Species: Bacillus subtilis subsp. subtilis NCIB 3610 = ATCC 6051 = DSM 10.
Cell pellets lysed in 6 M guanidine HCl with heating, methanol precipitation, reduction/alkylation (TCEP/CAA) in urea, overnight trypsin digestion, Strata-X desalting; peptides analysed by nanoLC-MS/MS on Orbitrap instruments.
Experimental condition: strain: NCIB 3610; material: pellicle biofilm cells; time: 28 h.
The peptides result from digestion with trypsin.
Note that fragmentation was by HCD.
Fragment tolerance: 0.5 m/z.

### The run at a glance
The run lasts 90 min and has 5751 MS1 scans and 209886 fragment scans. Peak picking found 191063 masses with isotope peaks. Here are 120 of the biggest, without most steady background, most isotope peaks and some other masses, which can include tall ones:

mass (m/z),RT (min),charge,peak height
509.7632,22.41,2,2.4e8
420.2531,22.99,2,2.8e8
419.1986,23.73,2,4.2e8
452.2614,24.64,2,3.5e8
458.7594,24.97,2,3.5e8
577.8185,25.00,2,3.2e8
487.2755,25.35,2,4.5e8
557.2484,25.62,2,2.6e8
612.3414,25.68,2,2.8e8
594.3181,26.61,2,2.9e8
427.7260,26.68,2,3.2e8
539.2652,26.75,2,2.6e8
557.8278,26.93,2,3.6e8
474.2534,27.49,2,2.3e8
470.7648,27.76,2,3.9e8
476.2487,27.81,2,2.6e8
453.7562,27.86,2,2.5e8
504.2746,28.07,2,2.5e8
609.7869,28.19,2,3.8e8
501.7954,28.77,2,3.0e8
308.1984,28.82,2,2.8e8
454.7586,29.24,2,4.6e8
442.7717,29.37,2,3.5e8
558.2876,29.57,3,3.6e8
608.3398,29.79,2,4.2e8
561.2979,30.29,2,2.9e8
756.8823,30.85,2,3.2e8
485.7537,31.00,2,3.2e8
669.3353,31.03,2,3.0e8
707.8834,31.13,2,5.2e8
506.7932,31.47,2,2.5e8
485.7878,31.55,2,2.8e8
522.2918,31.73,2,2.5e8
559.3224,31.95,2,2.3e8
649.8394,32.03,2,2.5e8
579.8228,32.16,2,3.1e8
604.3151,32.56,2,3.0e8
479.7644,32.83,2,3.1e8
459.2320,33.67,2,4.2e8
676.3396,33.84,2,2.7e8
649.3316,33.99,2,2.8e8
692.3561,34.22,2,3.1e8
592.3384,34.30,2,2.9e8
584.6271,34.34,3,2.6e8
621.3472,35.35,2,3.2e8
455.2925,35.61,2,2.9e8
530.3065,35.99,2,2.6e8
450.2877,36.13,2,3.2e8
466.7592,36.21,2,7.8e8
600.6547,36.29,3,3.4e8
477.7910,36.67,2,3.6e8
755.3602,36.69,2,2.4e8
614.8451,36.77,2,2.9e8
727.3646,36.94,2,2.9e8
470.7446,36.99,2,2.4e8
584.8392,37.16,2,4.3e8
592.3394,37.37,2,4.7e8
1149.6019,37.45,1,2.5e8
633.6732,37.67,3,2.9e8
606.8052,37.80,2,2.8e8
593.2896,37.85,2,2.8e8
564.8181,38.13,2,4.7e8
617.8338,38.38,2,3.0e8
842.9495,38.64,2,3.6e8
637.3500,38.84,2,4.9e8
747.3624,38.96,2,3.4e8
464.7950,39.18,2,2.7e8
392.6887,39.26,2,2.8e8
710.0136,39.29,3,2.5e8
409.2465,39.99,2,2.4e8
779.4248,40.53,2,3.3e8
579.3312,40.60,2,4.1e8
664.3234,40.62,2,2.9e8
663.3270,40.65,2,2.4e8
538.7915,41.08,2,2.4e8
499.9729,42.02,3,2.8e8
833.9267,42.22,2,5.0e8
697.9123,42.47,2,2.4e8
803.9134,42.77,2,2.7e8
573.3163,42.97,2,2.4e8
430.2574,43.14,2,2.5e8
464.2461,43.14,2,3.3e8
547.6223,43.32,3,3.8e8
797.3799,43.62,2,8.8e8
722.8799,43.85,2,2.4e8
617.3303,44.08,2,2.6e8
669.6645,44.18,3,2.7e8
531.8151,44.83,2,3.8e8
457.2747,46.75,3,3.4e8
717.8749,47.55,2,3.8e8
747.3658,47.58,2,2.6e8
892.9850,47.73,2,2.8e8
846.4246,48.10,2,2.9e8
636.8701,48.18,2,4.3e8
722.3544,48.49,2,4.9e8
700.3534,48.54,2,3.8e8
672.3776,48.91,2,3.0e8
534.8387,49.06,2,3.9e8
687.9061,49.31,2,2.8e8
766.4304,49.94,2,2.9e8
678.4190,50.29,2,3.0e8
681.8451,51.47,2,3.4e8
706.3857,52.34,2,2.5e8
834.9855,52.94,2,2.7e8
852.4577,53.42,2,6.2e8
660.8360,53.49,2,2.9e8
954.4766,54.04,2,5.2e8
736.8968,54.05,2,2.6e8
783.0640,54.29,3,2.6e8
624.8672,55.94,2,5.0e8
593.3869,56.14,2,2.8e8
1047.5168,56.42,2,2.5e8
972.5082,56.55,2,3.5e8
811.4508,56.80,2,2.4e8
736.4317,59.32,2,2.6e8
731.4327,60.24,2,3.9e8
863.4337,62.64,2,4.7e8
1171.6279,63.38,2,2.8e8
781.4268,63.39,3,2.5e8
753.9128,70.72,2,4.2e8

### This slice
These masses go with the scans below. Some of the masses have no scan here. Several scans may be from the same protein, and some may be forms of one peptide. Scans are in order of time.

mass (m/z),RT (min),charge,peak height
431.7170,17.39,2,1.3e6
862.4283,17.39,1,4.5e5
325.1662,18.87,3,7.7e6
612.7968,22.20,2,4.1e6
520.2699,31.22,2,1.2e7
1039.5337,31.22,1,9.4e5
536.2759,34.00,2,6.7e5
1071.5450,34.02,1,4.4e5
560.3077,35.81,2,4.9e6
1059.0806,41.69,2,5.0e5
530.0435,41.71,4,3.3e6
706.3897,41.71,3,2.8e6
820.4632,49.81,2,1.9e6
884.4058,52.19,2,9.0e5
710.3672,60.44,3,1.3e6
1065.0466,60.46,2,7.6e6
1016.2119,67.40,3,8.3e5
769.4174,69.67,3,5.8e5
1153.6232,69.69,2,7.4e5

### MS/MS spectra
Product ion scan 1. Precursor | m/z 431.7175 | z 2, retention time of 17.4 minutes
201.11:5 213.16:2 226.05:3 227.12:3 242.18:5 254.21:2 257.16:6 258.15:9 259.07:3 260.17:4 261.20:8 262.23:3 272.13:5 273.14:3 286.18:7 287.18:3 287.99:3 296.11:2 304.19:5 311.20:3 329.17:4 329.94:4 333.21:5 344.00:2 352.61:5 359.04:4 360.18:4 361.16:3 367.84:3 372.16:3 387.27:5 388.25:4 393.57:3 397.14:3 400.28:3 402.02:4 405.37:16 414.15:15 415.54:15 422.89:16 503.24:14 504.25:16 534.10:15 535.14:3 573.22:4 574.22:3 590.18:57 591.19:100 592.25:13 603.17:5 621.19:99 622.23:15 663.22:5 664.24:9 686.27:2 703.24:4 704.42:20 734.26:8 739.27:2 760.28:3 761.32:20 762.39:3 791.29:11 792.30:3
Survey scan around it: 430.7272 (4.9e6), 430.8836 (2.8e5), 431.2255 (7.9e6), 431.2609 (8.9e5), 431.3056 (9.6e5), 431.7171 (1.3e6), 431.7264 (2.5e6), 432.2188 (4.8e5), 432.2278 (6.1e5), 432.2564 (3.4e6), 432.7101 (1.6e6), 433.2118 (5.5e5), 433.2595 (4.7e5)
Marked peaks:
- 304.19: y2 +ER
- 534.10: y4 +ET
- 621.19: y5 +S
- 734.26: y6 +I
- 791.29: y7 +G
- 242.18: b3 +AGI
- 329.17: b4 +S
- 603.17: y5-18
- 422.89: precursor-18^2
- 535.14: y4 iso1
- 622.23: y5 iso1
- 792.30: y7 iso1
Plausible peptides:
* AGISETER (0.99)
Protein: Uncharacterized protein YqjN (yqjN, P54551)

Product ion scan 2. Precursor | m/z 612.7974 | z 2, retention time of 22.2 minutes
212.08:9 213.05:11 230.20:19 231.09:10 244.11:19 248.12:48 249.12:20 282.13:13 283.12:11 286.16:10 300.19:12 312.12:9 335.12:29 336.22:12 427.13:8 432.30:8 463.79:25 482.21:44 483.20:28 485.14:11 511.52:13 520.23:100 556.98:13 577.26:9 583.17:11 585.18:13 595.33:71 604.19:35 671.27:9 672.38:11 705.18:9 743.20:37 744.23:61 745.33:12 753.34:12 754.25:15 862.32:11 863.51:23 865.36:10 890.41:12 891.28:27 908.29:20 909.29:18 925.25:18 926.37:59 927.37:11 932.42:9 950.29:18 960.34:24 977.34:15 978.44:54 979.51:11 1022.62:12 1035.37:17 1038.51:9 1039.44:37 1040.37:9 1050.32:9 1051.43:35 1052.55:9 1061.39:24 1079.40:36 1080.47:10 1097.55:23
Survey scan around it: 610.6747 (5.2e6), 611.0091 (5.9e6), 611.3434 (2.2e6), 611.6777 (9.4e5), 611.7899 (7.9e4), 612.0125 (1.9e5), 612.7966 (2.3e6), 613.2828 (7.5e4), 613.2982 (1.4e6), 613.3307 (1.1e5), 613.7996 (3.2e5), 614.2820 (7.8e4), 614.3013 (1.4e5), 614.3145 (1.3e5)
Marked peaks:
- 248.12: y2 +TK
- 335.12: y3 +S
- 482.21: y4 +F
- 753.34: y6 +RD
- 925.25: y8 +GD
- 1038.51: y9 +L
- 520.23: y9^2
- 300.19: b3 +GEL
- 743.20: b7
- 890.41: b8 +F
- 977.34: b9 +S
- 282.13: b3-18
- 960.34: b9-17
- 1061.39: b10-17
- 862.32: a8
- 604.19: precursor-18^2
Plausible peptides:
* GELGDRDFSTK (0.99)
Protein: Uncharacterized protein YqjN (yqjN, P54551)

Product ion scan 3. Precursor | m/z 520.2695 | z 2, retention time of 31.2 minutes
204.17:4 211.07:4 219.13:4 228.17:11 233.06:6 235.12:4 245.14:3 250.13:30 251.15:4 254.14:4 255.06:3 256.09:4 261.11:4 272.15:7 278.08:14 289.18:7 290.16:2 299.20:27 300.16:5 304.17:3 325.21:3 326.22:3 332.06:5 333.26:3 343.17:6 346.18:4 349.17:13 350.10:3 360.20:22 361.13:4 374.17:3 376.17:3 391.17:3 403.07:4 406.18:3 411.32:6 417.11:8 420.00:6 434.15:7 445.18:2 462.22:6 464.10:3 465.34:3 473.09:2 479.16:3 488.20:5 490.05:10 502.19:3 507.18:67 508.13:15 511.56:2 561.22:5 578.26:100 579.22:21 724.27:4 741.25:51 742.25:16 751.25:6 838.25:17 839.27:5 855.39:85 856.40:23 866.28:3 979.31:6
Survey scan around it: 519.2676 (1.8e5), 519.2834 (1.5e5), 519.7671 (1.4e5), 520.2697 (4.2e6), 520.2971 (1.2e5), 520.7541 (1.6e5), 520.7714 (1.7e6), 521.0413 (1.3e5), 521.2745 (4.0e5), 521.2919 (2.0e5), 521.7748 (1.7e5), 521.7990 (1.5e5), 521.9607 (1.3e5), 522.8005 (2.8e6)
Marked peaks:
- 289.18: y2 +NR
- 360.20: y3 +A
- 507.18: y4 +F
- 254.14: y4^2
- 578.26: y5 +A
- 741.25: y6 +Y
- 855.39: y7 +N
- 299.20: b3 +ALN
- 462.22: b4 +Y
- 272.15: y2-17
- 343.17: y3-17
- 561.22: y5-17
- 445.18: b4-17
- 361.13: y3 iso1
- 508.13: y4 iso1
- 579.22: y5 iso1
- 742.25: y6 iso1
- 856.40: y7 iso1
Plausible peptides:
* ALNYAFANR (0.99)
Protein: Uncharacterized protein YqjN (yqjN, P54551)

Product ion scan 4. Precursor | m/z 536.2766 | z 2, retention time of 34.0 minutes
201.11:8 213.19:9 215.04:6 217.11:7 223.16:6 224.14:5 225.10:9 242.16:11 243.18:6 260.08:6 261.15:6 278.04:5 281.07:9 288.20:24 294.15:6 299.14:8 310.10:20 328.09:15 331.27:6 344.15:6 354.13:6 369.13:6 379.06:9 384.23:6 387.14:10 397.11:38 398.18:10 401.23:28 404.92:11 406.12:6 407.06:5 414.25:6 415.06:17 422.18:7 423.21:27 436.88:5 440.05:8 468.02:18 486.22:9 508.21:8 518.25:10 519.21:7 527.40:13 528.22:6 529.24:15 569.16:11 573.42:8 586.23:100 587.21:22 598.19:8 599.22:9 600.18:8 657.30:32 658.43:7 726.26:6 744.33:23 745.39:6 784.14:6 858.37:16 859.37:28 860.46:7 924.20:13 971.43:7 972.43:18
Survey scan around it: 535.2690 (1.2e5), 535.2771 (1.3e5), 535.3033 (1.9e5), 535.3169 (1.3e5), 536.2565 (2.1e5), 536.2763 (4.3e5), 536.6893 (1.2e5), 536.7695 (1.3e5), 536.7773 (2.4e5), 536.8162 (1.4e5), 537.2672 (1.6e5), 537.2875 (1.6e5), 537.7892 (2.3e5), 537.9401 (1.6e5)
Marked peaks:
- 288.20: y2 +LR
- 401.23: y3 +L
- 529.24: y4 +Q
- 586.23: y5 +G
- 657.30: y6 +A
- 744.33: y7 +S
- 328.09: b3 +[Gln->pyro-Glu]-QSE
- 415.06: b4 +S
- 486.22: b5 +A
- 784.14: b8 +GQL
- 384.23: y3-17
- 726.26: y7-18
- 310.10: b3-18
- 397.11: b4-18
- 468.02: b5-18
- 387.14: a4
- 527.40: precursor-18^2
- 398.18: b4-18 iso1
- 587.21: y5 iso1
- 658.43: y6 iso1
- 745.39: y7 iso1
Plausible peptides:
* [Gln->pyro-Glu]-QSESAGQLLR (0.99)
Protein: Uncharacterized protein YqjN (yqjN, P54551)

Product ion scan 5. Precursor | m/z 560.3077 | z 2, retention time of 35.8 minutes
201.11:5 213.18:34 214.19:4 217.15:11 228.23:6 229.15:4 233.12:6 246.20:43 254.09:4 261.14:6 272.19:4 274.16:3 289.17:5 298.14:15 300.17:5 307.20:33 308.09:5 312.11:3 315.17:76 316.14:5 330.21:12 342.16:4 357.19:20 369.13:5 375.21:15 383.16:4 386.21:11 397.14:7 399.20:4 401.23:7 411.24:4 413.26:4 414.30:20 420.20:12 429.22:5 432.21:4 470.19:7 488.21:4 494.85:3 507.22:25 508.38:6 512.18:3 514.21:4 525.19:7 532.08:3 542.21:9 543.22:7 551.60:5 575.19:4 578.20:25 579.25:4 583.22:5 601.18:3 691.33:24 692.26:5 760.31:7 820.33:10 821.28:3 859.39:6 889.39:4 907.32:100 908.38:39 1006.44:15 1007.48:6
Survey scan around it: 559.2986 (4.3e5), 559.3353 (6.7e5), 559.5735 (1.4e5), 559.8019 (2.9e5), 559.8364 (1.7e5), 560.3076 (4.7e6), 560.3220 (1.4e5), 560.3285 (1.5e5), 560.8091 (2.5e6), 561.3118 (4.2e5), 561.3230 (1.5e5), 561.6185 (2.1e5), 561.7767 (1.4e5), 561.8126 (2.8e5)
Marked peaks:
- 307.20: y2 +C[Carbamidomethyl]K
- 420.20: y3 +L
- 507.22: y4 +S
- 578.20: y5 +A
- 691.33: y6 +L
- 820.33: y7 +E
- 907.32: y8 +S
- 1006.44: y9 +V
- 213.18: b2 +IV
- 300.17: b3 +S
- 429.22: b4 +E
- 542.21: b5 +L
- 889.39: y8-18
- 411.24: b4-18
- 272.19: a3
- 401.23: a4
- 508.38: y4 iso1
- 579.25: y5 iso1
- 692.26: y6 iso1
- 821.28: y7 iso1
- 908.38: y8 iso1
- 1007.48: y9 iso1
Plausible peptides:
* IVSELASLC[Carbamidomethyl]K (0.99)
Protein: Uncharacterized protein YqjN (yqjN, P54551)

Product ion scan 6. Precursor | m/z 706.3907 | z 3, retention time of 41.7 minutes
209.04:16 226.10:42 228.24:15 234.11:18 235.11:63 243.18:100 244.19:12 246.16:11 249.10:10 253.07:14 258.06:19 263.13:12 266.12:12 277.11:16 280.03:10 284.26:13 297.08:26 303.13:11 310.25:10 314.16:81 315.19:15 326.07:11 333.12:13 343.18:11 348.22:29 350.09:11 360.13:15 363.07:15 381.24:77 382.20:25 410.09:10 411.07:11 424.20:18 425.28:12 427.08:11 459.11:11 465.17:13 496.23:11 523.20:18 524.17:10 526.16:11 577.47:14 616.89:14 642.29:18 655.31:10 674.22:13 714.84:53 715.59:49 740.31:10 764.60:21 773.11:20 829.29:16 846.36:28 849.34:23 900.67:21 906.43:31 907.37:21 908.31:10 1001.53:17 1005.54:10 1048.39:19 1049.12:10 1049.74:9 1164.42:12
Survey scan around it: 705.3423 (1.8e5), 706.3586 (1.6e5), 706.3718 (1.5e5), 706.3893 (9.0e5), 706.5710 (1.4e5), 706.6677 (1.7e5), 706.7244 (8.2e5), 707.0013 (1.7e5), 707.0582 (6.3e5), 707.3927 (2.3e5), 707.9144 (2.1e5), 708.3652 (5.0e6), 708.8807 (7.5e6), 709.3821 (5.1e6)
Marked peaks:
- 284.26: y2 +HK
- 381.24: y3 +P
- 496.23: y4 +D
- 849.34: y8
- 906.43: y9 +G
- 1005.54: y10 +V
- 616.89: y12^2 +LN
- 714.84: y14^2 +PV
- 764.60: y15^2 +V
- 846.36: y16^2 +Y
- 243.18: b2 +NQ
- 314.16: b3 +A
- 427.08: b4 +L
- 266.12: y2-18
- 226.10: b2-17
- 297.08: b3-17
- 382.20: y3 iso1
- 907.37: y9 iso1
Plausible peptides:
* NQALYVPVLNVGPAGKDPHK (0.99)
Protein: Uncharacterized protein YqjN (yqjN, P54551)

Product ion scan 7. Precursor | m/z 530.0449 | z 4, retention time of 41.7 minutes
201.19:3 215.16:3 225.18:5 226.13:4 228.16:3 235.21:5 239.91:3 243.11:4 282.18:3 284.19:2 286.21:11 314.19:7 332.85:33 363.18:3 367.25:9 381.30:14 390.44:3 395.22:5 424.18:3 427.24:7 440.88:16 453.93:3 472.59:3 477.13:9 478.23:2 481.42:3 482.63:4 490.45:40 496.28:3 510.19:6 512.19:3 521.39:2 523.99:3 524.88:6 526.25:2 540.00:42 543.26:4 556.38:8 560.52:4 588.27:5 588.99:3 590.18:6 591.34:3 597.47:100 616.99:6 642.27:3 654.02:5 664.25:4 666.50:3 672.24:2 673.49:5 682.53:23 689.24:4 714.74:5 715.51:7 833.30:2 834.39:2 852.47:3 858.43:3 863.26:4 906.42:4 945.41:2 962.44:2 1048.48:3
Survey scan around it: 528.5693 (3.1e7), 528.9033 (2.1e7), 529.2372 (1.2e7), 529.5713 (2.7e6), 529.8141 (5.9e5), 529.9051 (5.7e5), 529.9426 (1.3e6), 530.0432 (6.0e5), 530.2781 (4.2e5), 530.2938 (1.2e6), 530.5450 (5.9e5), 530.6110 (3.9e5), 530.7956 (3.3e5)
The same neutral mass as scan 6, in a different charge state and at about the same time. Shared peaks include that scan's b2, b3, b4, y2, y3, y4, y9 and y12^2.
Marked peaks:
- 284.19: y2 +HK
- 381.30: y3 +P
- 496.28: y4 +D
- 906.42: y9
- 560.52: y11^2 +NV
- 616.99: y12^2 +L
- 666.50: y13^2 +V
- 477.13: y14^3 +P
- 243.11: b2 +NQ
- 314.19: b3 +A
- 427.24: b4 +L
- 590.18: b5 +Y
- 689.24: b6 +V
- 597.47: b11-18^2
- 215.16: a2
- 286.21: a3
- 591.34: b5 iso1
Plausible peptides:
* NQALYVPVLNVGPAGKDPHK (0.99)
Protein: Uncharacterized protein YqjN (yqjN, P54551)

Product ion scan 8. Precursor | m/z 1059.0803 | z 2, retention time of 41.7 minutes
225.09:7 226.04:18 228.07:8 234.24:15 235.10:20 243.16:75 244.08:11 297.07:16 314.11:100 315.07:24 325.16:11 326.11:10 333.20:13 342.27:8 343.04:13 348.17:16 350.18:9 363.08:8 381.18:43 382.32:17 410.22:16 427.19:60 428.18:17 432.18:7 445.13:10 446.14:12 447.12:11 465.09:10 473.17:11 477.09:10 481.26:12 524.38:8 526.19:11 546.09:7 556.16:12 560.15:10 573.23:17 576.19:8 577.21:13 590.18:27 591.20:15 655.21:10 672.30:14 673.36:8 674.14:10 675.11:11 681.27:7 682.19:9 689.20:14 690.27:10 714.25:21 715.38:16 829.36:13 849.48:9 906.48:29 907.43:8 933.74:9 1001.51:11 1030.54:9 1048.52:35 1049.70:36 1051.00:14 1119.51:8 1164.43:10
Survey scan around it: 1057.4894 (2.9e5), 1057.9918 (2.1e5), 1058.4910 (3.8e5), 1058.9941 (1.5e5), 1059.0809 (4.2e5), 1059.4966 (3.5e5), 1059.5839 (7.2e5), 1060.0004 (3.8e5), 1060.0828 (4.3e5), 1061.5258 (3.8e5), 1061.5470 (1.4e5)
The same neutral mass as scan 6, in a different charge state and at about the same time. Shared peaks include that scan's b2, b3, b4, y3, y8 and y9.
Marked peaks:
- 381.18: y3 +PHK
- 681.27: y6 +GKD
- 849.48: y8 +PA
- 906.48: y9 +G
- 1119.51: y11 +NV
- 243.16: b2 +NQ
- 314.11: b3 +A
- 427.19: b4 +L
- 590.18: b5 +Y
- 689.20: b6 +V
- 363.08: y3-18
- 225.09: b2-18
- 226.04: b2-17
- 297.07: b3-17
- 410.22: b4-17
- 573.23: b5-17
- 672.30: b6-17
- 1049.70: precursor-18^2
- 428.18: b4 iso1
- 673.36: b6-17 iso1
- 907.43: y9 iso1
Plausible peptides:
* NQALYVPVLNVGPAGKDPHK (0.99)
Protein: Uncharacterized protein YqjN (yqjN, P54551)

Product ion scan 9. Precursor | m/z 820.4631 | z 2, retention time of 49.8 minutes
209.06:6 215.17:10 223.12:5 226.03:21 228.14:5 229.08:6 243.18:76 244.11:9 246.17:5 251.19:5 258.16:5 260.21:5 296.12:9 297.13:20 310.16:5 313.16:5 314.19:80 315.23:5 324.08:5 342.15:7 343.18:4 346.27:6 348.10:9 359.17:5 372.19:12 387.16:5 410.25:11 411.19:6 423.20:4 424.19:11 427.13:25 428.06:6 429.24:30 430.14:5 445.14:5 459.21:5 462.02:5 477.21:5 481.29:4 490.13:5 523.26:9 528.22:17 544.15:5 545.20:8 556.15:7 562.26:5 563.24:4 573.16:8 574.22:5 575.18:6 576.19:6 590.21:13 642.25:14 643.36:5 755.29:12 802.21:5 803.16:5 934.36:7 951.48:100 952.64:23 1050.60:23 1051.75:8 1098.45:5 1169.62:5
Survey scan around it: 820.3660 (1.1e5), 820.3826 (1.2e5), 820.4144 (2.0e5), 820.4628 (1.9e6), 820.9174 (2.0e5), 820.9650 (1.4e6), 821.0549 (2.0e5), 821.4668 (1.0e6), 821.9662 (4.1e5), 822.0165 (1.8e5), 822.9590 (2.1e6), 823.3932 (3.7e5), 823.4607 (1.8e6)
Relative to scan 8, the neutral mass is about 477.23 Da lighter. Shared peaks include that scan's b2, b3, b4 and b5. Shifted by that mass: scan 8's y8 to 372.19 (y4 here), y9 to 429.24 (y5 here), y11 to 642.25 (y7 here).
Marked peaks:
- 372.19: y4
- 429.24: y5 +G
- 528.22: y6 +V
- 642.25: y7 +N
- 755.29: y8 +L
- 951.48: y10 +PV
- 1050.60: y11 +V
- 243.18: b2 +NQ
- 314.19: b3 +A
- 427.13: b4 +L
- 590.21: b5 +Y
- 258.16: y3-17
- 226.03: b2-17
- 296.12: b3-18
- 297.13: b3-17
- 410.25: b4-17
- 573.16: b5-17
- 215.17: a2
- 562.26: a5
- 428.06: b4 iso1
- 430.14: y5 iso1
- 643.36: y7 iso1
- 952.64: y10 iso1
- 1051.75: y11 iso1
Plausible peptides:
* NQALYVPVLNVGPAGK (0.99)
Protein: Uncharacterized protein YqjN (yqjN, P54551)

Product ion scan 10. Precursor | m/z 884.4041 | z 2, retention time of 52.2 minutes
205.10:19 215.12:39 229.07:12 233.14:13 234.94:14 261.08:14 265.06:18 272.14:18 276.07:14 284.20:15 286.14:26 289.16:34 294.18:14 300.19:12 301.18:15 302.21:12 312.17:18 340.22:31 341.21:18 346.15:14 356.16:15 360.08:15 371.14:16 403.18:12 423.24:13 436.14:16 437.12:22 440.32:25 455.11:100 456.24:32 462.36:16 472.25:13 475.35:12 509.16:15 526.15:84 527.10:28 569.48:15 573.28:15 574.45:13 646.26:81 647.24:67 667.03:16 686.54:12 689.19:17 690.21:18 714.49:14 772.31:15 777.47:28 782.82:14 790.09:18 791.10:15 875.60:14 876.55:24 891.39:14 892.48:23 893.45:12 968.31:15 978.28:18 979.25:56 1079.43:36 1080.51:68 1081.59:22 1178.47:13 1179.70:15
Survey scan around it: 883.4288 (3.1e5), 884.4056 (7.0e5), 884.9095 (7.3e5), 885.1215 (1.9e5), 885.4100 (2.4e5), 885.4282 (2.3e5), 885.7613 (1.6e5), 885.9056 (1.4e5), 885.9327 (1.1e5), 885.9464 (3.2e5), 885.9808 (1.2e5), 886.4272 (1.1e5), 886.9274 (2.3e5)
Marked peaks:
- 289.16: y2 +NR
- 436.14: y3 +F
- 646.26: y5 +PL
- 777.47: y6 +M
- 891.39: y7 +N
- 978.28: y8 +S
- 1079.43: y9 +T
- 340.22: b3 +[Gln->pyro-Glu]-QEV
- 455.11: b4 +D
- 526.15: b5 +A
- 689.19: b6 +Y
- 790.09: b7 +T
- 272.14: y2-17
- 437.12: b4-18
- 509.16: b5-17
- 772.31: b7-18
- 312.17: a3
- 875.60: precursor-18^2
- 456.24: b4 iso1
- 527.10: b5 iso1
Plausible peptides:
* [Gln->pyro-Glu]-QEVDAYTSNMPLFNR (0.99)
Protein: Uncharacterized protein YqjN (yqjN, P54551)

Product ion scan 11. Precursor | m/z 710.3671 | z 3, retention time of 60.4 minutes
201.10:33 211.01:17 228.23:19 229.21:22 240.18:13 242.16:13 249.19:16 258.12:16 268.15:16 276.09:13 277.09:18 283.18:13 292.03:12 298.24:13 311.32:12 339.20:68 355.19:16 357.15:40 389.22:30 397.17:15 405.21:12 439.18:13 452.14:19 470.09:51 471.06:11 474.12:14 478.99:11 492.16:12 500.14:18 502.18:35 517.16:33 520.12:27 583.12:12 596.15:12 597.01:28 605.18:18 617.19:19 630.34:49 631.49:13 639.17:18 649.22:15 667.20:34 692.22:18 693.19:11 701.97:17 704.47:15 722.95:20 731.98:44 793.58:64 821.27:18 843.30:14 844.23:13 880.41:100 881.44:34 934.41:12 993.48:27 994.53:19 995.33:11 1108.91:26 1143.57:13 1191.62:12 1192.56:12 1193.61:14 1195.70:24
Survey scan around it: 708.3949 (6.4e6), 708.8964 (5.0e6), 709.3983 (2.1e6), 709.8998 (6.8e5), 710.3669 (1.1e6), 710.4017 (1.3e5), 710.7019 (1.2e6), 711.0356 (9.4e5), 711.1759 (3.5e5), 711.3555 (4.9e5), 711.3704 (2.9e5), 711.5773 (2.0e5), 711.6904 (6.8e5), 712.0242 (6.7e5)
Marked peaks:
- 276.09: y2 +EK
- 389.22: y3 +L
- 517.16: y4 +Q
- 630.34: y5 +L
- 793.58: y6 +Y
- 397.17: y6^2
- 880.41: y7 +S
- 993.48: y8 +L
- 1195.70: y10 +SD
- 731.98: y13^2 +PGL
- 229.21: b2 +EV
- 357.15: b3 +Q
- 520.12: b4 +Y
- 667.20: b5 +F
- 821.27: b7 +PG
- 934.41: b8 +L
- 258.12: y2-18
- 500.14: y4-17
- 211.01: b2-18
- 339.20: b3-18
- 649.22: b5-18
- 201.10: a2
- 502.18: b9-18^2 or b4-18
- 704.47: precursor-18^3
- 631.49: y5 iso1
- 881.44: y7 iso1
- 994.53: y8 iso1
Plausible peptides:
* EVQYFPGLSDLSYLQLEK (0.99)
Protein: Uncharacterized protein YqjN (yqjN, P54551)

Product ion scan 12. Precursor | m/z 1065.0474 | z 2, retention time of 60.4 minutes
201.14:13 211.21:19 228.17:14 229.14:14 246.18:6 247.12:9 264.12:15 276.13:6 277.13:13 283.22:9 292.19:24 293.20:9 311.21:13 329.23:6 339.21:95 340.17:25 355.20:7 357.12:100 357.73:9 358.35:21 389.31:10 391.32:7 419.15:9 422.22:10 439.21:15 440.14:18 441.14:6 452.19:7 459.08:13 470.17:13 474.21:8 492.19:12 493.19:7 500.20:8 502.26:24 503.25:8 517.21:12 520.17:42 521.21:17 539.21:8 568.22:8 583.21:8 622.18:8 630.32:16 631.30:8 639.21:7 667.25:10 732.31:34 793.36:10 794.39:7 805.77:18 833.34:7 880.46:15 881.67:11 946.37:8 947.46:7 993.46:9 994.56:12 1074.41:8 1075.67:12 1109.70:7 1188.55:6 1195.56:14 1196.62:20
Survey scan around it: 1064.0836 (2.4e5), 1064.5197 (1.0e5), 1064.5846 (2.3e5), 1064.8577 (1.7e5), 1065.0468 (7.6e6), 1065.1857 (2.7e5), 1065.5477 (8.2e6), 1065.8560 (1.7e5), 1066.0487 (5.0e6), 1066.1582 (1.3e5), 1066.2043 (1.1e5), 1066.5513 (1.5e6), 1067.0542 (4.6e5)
Same neutral mass as scan 11, in a different charge state and at about the same time. The peaks in common include that scan's y3, y4, y5, y6, y7, y8, y10 and y13^2.
Marked peaks:
- 276.13: y2 +EK
- 389.31: y3 +L
- 517.21: y4 +Q
- 630.32: y5 +L
- 793.36: y6 +Y
- 880.46: y7 +S
- 993.46: y8 +L
- 1195.56: y10 +SD
- 732.31: y13^2 +PGL
- 229.14: b2 +EV
- 357.12: b3 +Q
- 520.17: b4 +Y
- 667.25: b5 +F
- 500.20: y4-17
- 339.21: b3-18
- 502.26: b4-18
- 201.14: a2
- 329.23: a3
- 492.19: a4
- 639.21: a5
- 521.21: b4 iso1
- 631.30: y5 iso1
Plausible peptides:
* EVQYFPGLSDLSYLQLEK (0.99)
Protein: Uncharacterized protein YqjN (yqjN, P54551)

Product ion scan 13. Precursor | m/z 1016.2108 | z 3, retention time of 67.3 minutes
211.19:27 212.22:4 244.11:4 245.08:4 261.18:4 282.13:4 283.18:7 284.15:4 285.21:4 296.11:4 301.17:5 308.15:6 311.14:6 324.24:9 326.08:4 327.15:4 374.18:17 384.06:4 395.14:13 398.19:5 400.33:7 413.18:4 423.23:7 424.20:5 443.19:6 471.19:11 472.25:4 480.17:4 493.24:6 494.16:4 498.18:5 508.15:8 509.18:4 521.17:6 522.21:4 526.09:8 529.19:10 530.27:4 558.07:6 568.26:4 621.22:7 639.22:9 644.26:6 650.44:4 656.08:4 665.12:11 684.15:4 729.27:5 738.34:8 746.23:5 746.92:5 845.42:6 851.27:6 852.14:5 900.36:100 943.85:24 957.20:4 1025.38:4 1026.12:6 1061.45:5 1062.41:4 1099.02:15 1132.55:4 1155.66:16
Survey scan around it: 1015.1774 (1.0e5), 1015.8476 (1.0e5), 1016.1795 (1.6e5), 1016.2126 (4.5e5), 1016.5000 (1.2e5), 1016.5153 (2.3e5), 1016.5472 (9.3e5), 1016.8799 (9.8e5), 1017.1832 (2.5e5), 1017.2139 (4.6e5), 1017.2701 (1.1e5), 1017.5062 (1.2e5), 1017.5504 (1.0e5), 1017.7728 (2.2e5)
Marked peaks:
- 529.19: y4
- 644.26: y5 +D
- 1061.45: y9
- 665.12: y12^2 +PAV
- 746.23: y13^2 +Y
- 900.36: y16^2 +PPL
- 1099.02: y19^2 +FYS
- 245.08: b2 +ED
- 413.18: b4 +AP
- 526.09: b5 +L
- 639.22: b6 +I
- 738.34: b7 +V
- 395.14: b4-18
- 508.15: b5-18
- 621.22: b6-18
- 943.85: b17^2 or y17^2
- 530.27: y4 iso1
- 1062.41: y9 iso1
Plausible peptides:
* EDAPLIVLFYSPPLYPAVSSKDDQLIR (0.98)
Protein: Uncharacterized protein YqjN (yqjN, P54551)

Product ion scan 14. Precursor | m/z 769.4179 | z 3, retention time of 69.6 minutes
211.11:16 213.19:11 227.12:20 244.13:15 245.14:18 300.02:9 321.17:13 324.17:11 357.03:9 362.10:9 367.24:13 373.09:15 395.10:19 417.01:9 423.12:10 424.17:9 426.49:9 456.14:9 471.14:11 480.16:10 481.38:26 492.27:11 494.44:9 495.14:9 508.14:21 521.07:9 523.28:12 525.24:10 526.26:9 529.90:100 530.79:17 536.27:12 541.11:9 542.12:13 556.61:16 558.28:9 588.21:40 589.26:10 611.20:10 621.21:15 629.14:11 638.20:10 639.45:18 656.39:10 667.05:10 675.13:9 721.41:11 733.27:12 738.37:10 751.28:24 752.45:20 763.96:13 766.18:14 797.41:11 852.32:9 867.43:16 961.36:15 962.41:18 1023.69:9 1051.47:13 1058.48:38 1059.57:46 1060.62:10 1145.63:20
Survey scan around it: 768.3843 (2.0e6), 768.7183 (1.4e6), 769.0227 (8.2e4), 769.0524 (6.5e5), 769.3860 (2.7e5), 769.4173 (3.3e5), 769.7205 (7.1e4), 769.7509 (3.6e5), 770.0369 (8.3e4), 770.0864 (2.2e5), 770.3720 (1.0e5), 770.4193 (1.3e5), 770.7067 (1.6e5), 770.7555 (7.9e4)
Compared with scan 13, this peptide measures about 740.38 Da lighter. Recurring here: that scan's b2 and b7. Moved by the same mass, divided by the ion's charge: that scan's y9 to 321.17 (y3 here), y16^2 to 529.90 (y10^2 here).
Marked peaks:
- 321.17: y3 +SSK
- 588.21: y6 +PAV
- 751.28: y7 +Y
- 961.36: y9 +PL
- 481.38: y9^2
- 1058.48: y10 +P
- 529.90: y10^2
- 1145.63: y11 +S
- 245.14: b2 +ED
- 738.37: b7
- 733.27: y7-18
- 395.10: b4-18
- 508.14: b5-18
- 621.21: b6-18
- 589.26: y6 iso1
Plausible peptides:
* EDAPLIVLFYSPPLYPAVSSK (0.99)
Protein: Uncharacterized protein YqjN (yqjN, P54551)

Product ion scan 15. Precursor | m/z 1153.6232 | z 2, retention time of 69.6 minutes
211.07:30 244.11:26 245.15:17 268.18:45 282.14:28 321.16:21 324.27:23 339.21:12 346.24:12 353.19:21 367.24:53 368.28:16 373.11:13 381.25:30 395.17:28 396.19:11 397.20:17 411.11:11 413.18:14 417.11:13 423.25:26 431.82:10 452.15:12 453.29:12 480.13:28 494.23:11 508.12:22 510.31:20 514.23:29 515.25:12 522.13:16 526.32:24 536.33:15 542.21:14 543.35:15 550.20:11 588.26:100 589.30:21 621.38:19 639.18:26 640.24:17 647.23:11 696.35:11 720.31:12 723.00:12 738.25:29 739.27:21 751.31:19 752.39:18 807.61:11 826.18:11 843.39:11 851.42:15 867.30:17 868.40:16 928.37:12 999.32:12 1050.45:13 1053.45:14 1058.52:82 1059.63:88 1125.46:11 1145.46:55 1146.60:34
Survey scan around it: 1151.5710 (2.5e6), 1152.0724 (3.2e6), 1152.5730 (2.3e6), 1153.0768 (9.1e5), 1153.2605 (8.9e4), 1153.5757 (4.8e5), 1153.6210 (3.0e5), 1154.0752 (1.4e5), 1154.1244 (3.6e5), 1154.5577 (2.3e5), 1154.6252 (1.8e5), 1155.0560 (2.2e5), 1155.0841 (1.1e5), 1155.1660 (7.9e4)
The same neutral mass as scan 14, in a different charge state and at about the same time. Shared peaks include that scan's b7, y3, y6, y7, y10 and y11.
Marked peaks:
- 321.16: y3 +SSK
- 588.26: y6 +PAV
- 751.31: y7 +Y
- 1058.52: y10 +PPL
- 1145.46: y11 +S
- 413.18: b4
- 526.32: b5 +L
- 639.18: b6 +I
- 738.25: b7 +V
- 851.42: b8 +L
- 395.17: b4-18
- 508.12: b5-18
- 621.38: b6-18
- 720.31: b7-18
- 589.30: y6 iso1
- 1146.60: y11 iso1
Plausible peptides:
* EDAPLIVLFYSPPLYPAVSSK (0.98)
Protein: Uncharacterized protein YqjN (yqjN, P54551)

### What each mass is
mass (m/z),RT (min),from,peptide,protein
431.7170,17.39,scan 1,AGISETER,yqjN
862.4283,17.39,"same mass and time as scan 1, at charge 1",AGISETER,yqjN
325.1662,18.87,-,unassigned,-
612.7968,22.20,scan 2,GELGDRDFSTK,yqjN
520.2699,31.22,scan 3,ALNYAFANR,yqjN
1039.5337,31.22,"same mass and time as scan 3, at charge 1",ALNYAFANR,yqjN
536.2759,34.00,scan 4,[Gln->pyro-Glu]-QSESAGQLLR,yqjN
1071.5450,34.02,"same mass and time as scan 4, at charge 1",[Gln->pyro-Glu]-QSESAGQLLR,yqjN
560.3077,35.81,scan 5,IVSELASLC[Carbamidomethyl]K,yqjN
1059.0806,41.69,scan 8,NQALYVPVLNVGPAGKDPHK,yqjN
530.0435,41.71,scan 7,NQALYVPVLNVGPAGKDPHK,yqjN
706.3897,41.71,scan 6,NQALYVPVLNVGPAGKDPHK,yqjN
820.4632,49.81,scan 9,NQALYVPVLNVGPAGK,yqjN
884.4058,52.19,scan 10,[Gln->pyro-Glu]-QEVDAYTSNMPLFNR,yqjN
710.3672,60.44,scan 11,EVQYFPGLSDLSYLQLEK,yqjN
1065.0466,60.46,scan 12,EVQYFPGLSDLSYLQLEK,yqjN
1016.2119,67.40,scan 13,EDAPLIVLFYSPPLYPAVSSKDDQLIR,yqjN
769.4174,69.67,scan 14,EDAPLIVLFYSPPLYPAVSSK,yqjN
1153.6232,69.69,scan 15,EDAPLIVLFYSPPLYPAVSSK,yqjN

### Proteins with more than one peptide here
- Scans 1, 2, 3, 4, 5, 6, 7, 8, 9, 10, 11, 12, 13, 14 and 15: 11 peptides of Uncharacterized protein YqjN (yqjN, P54551). These scans cover residues 364-428, 448-480, 489-508 and 536-545 of its 547 residues.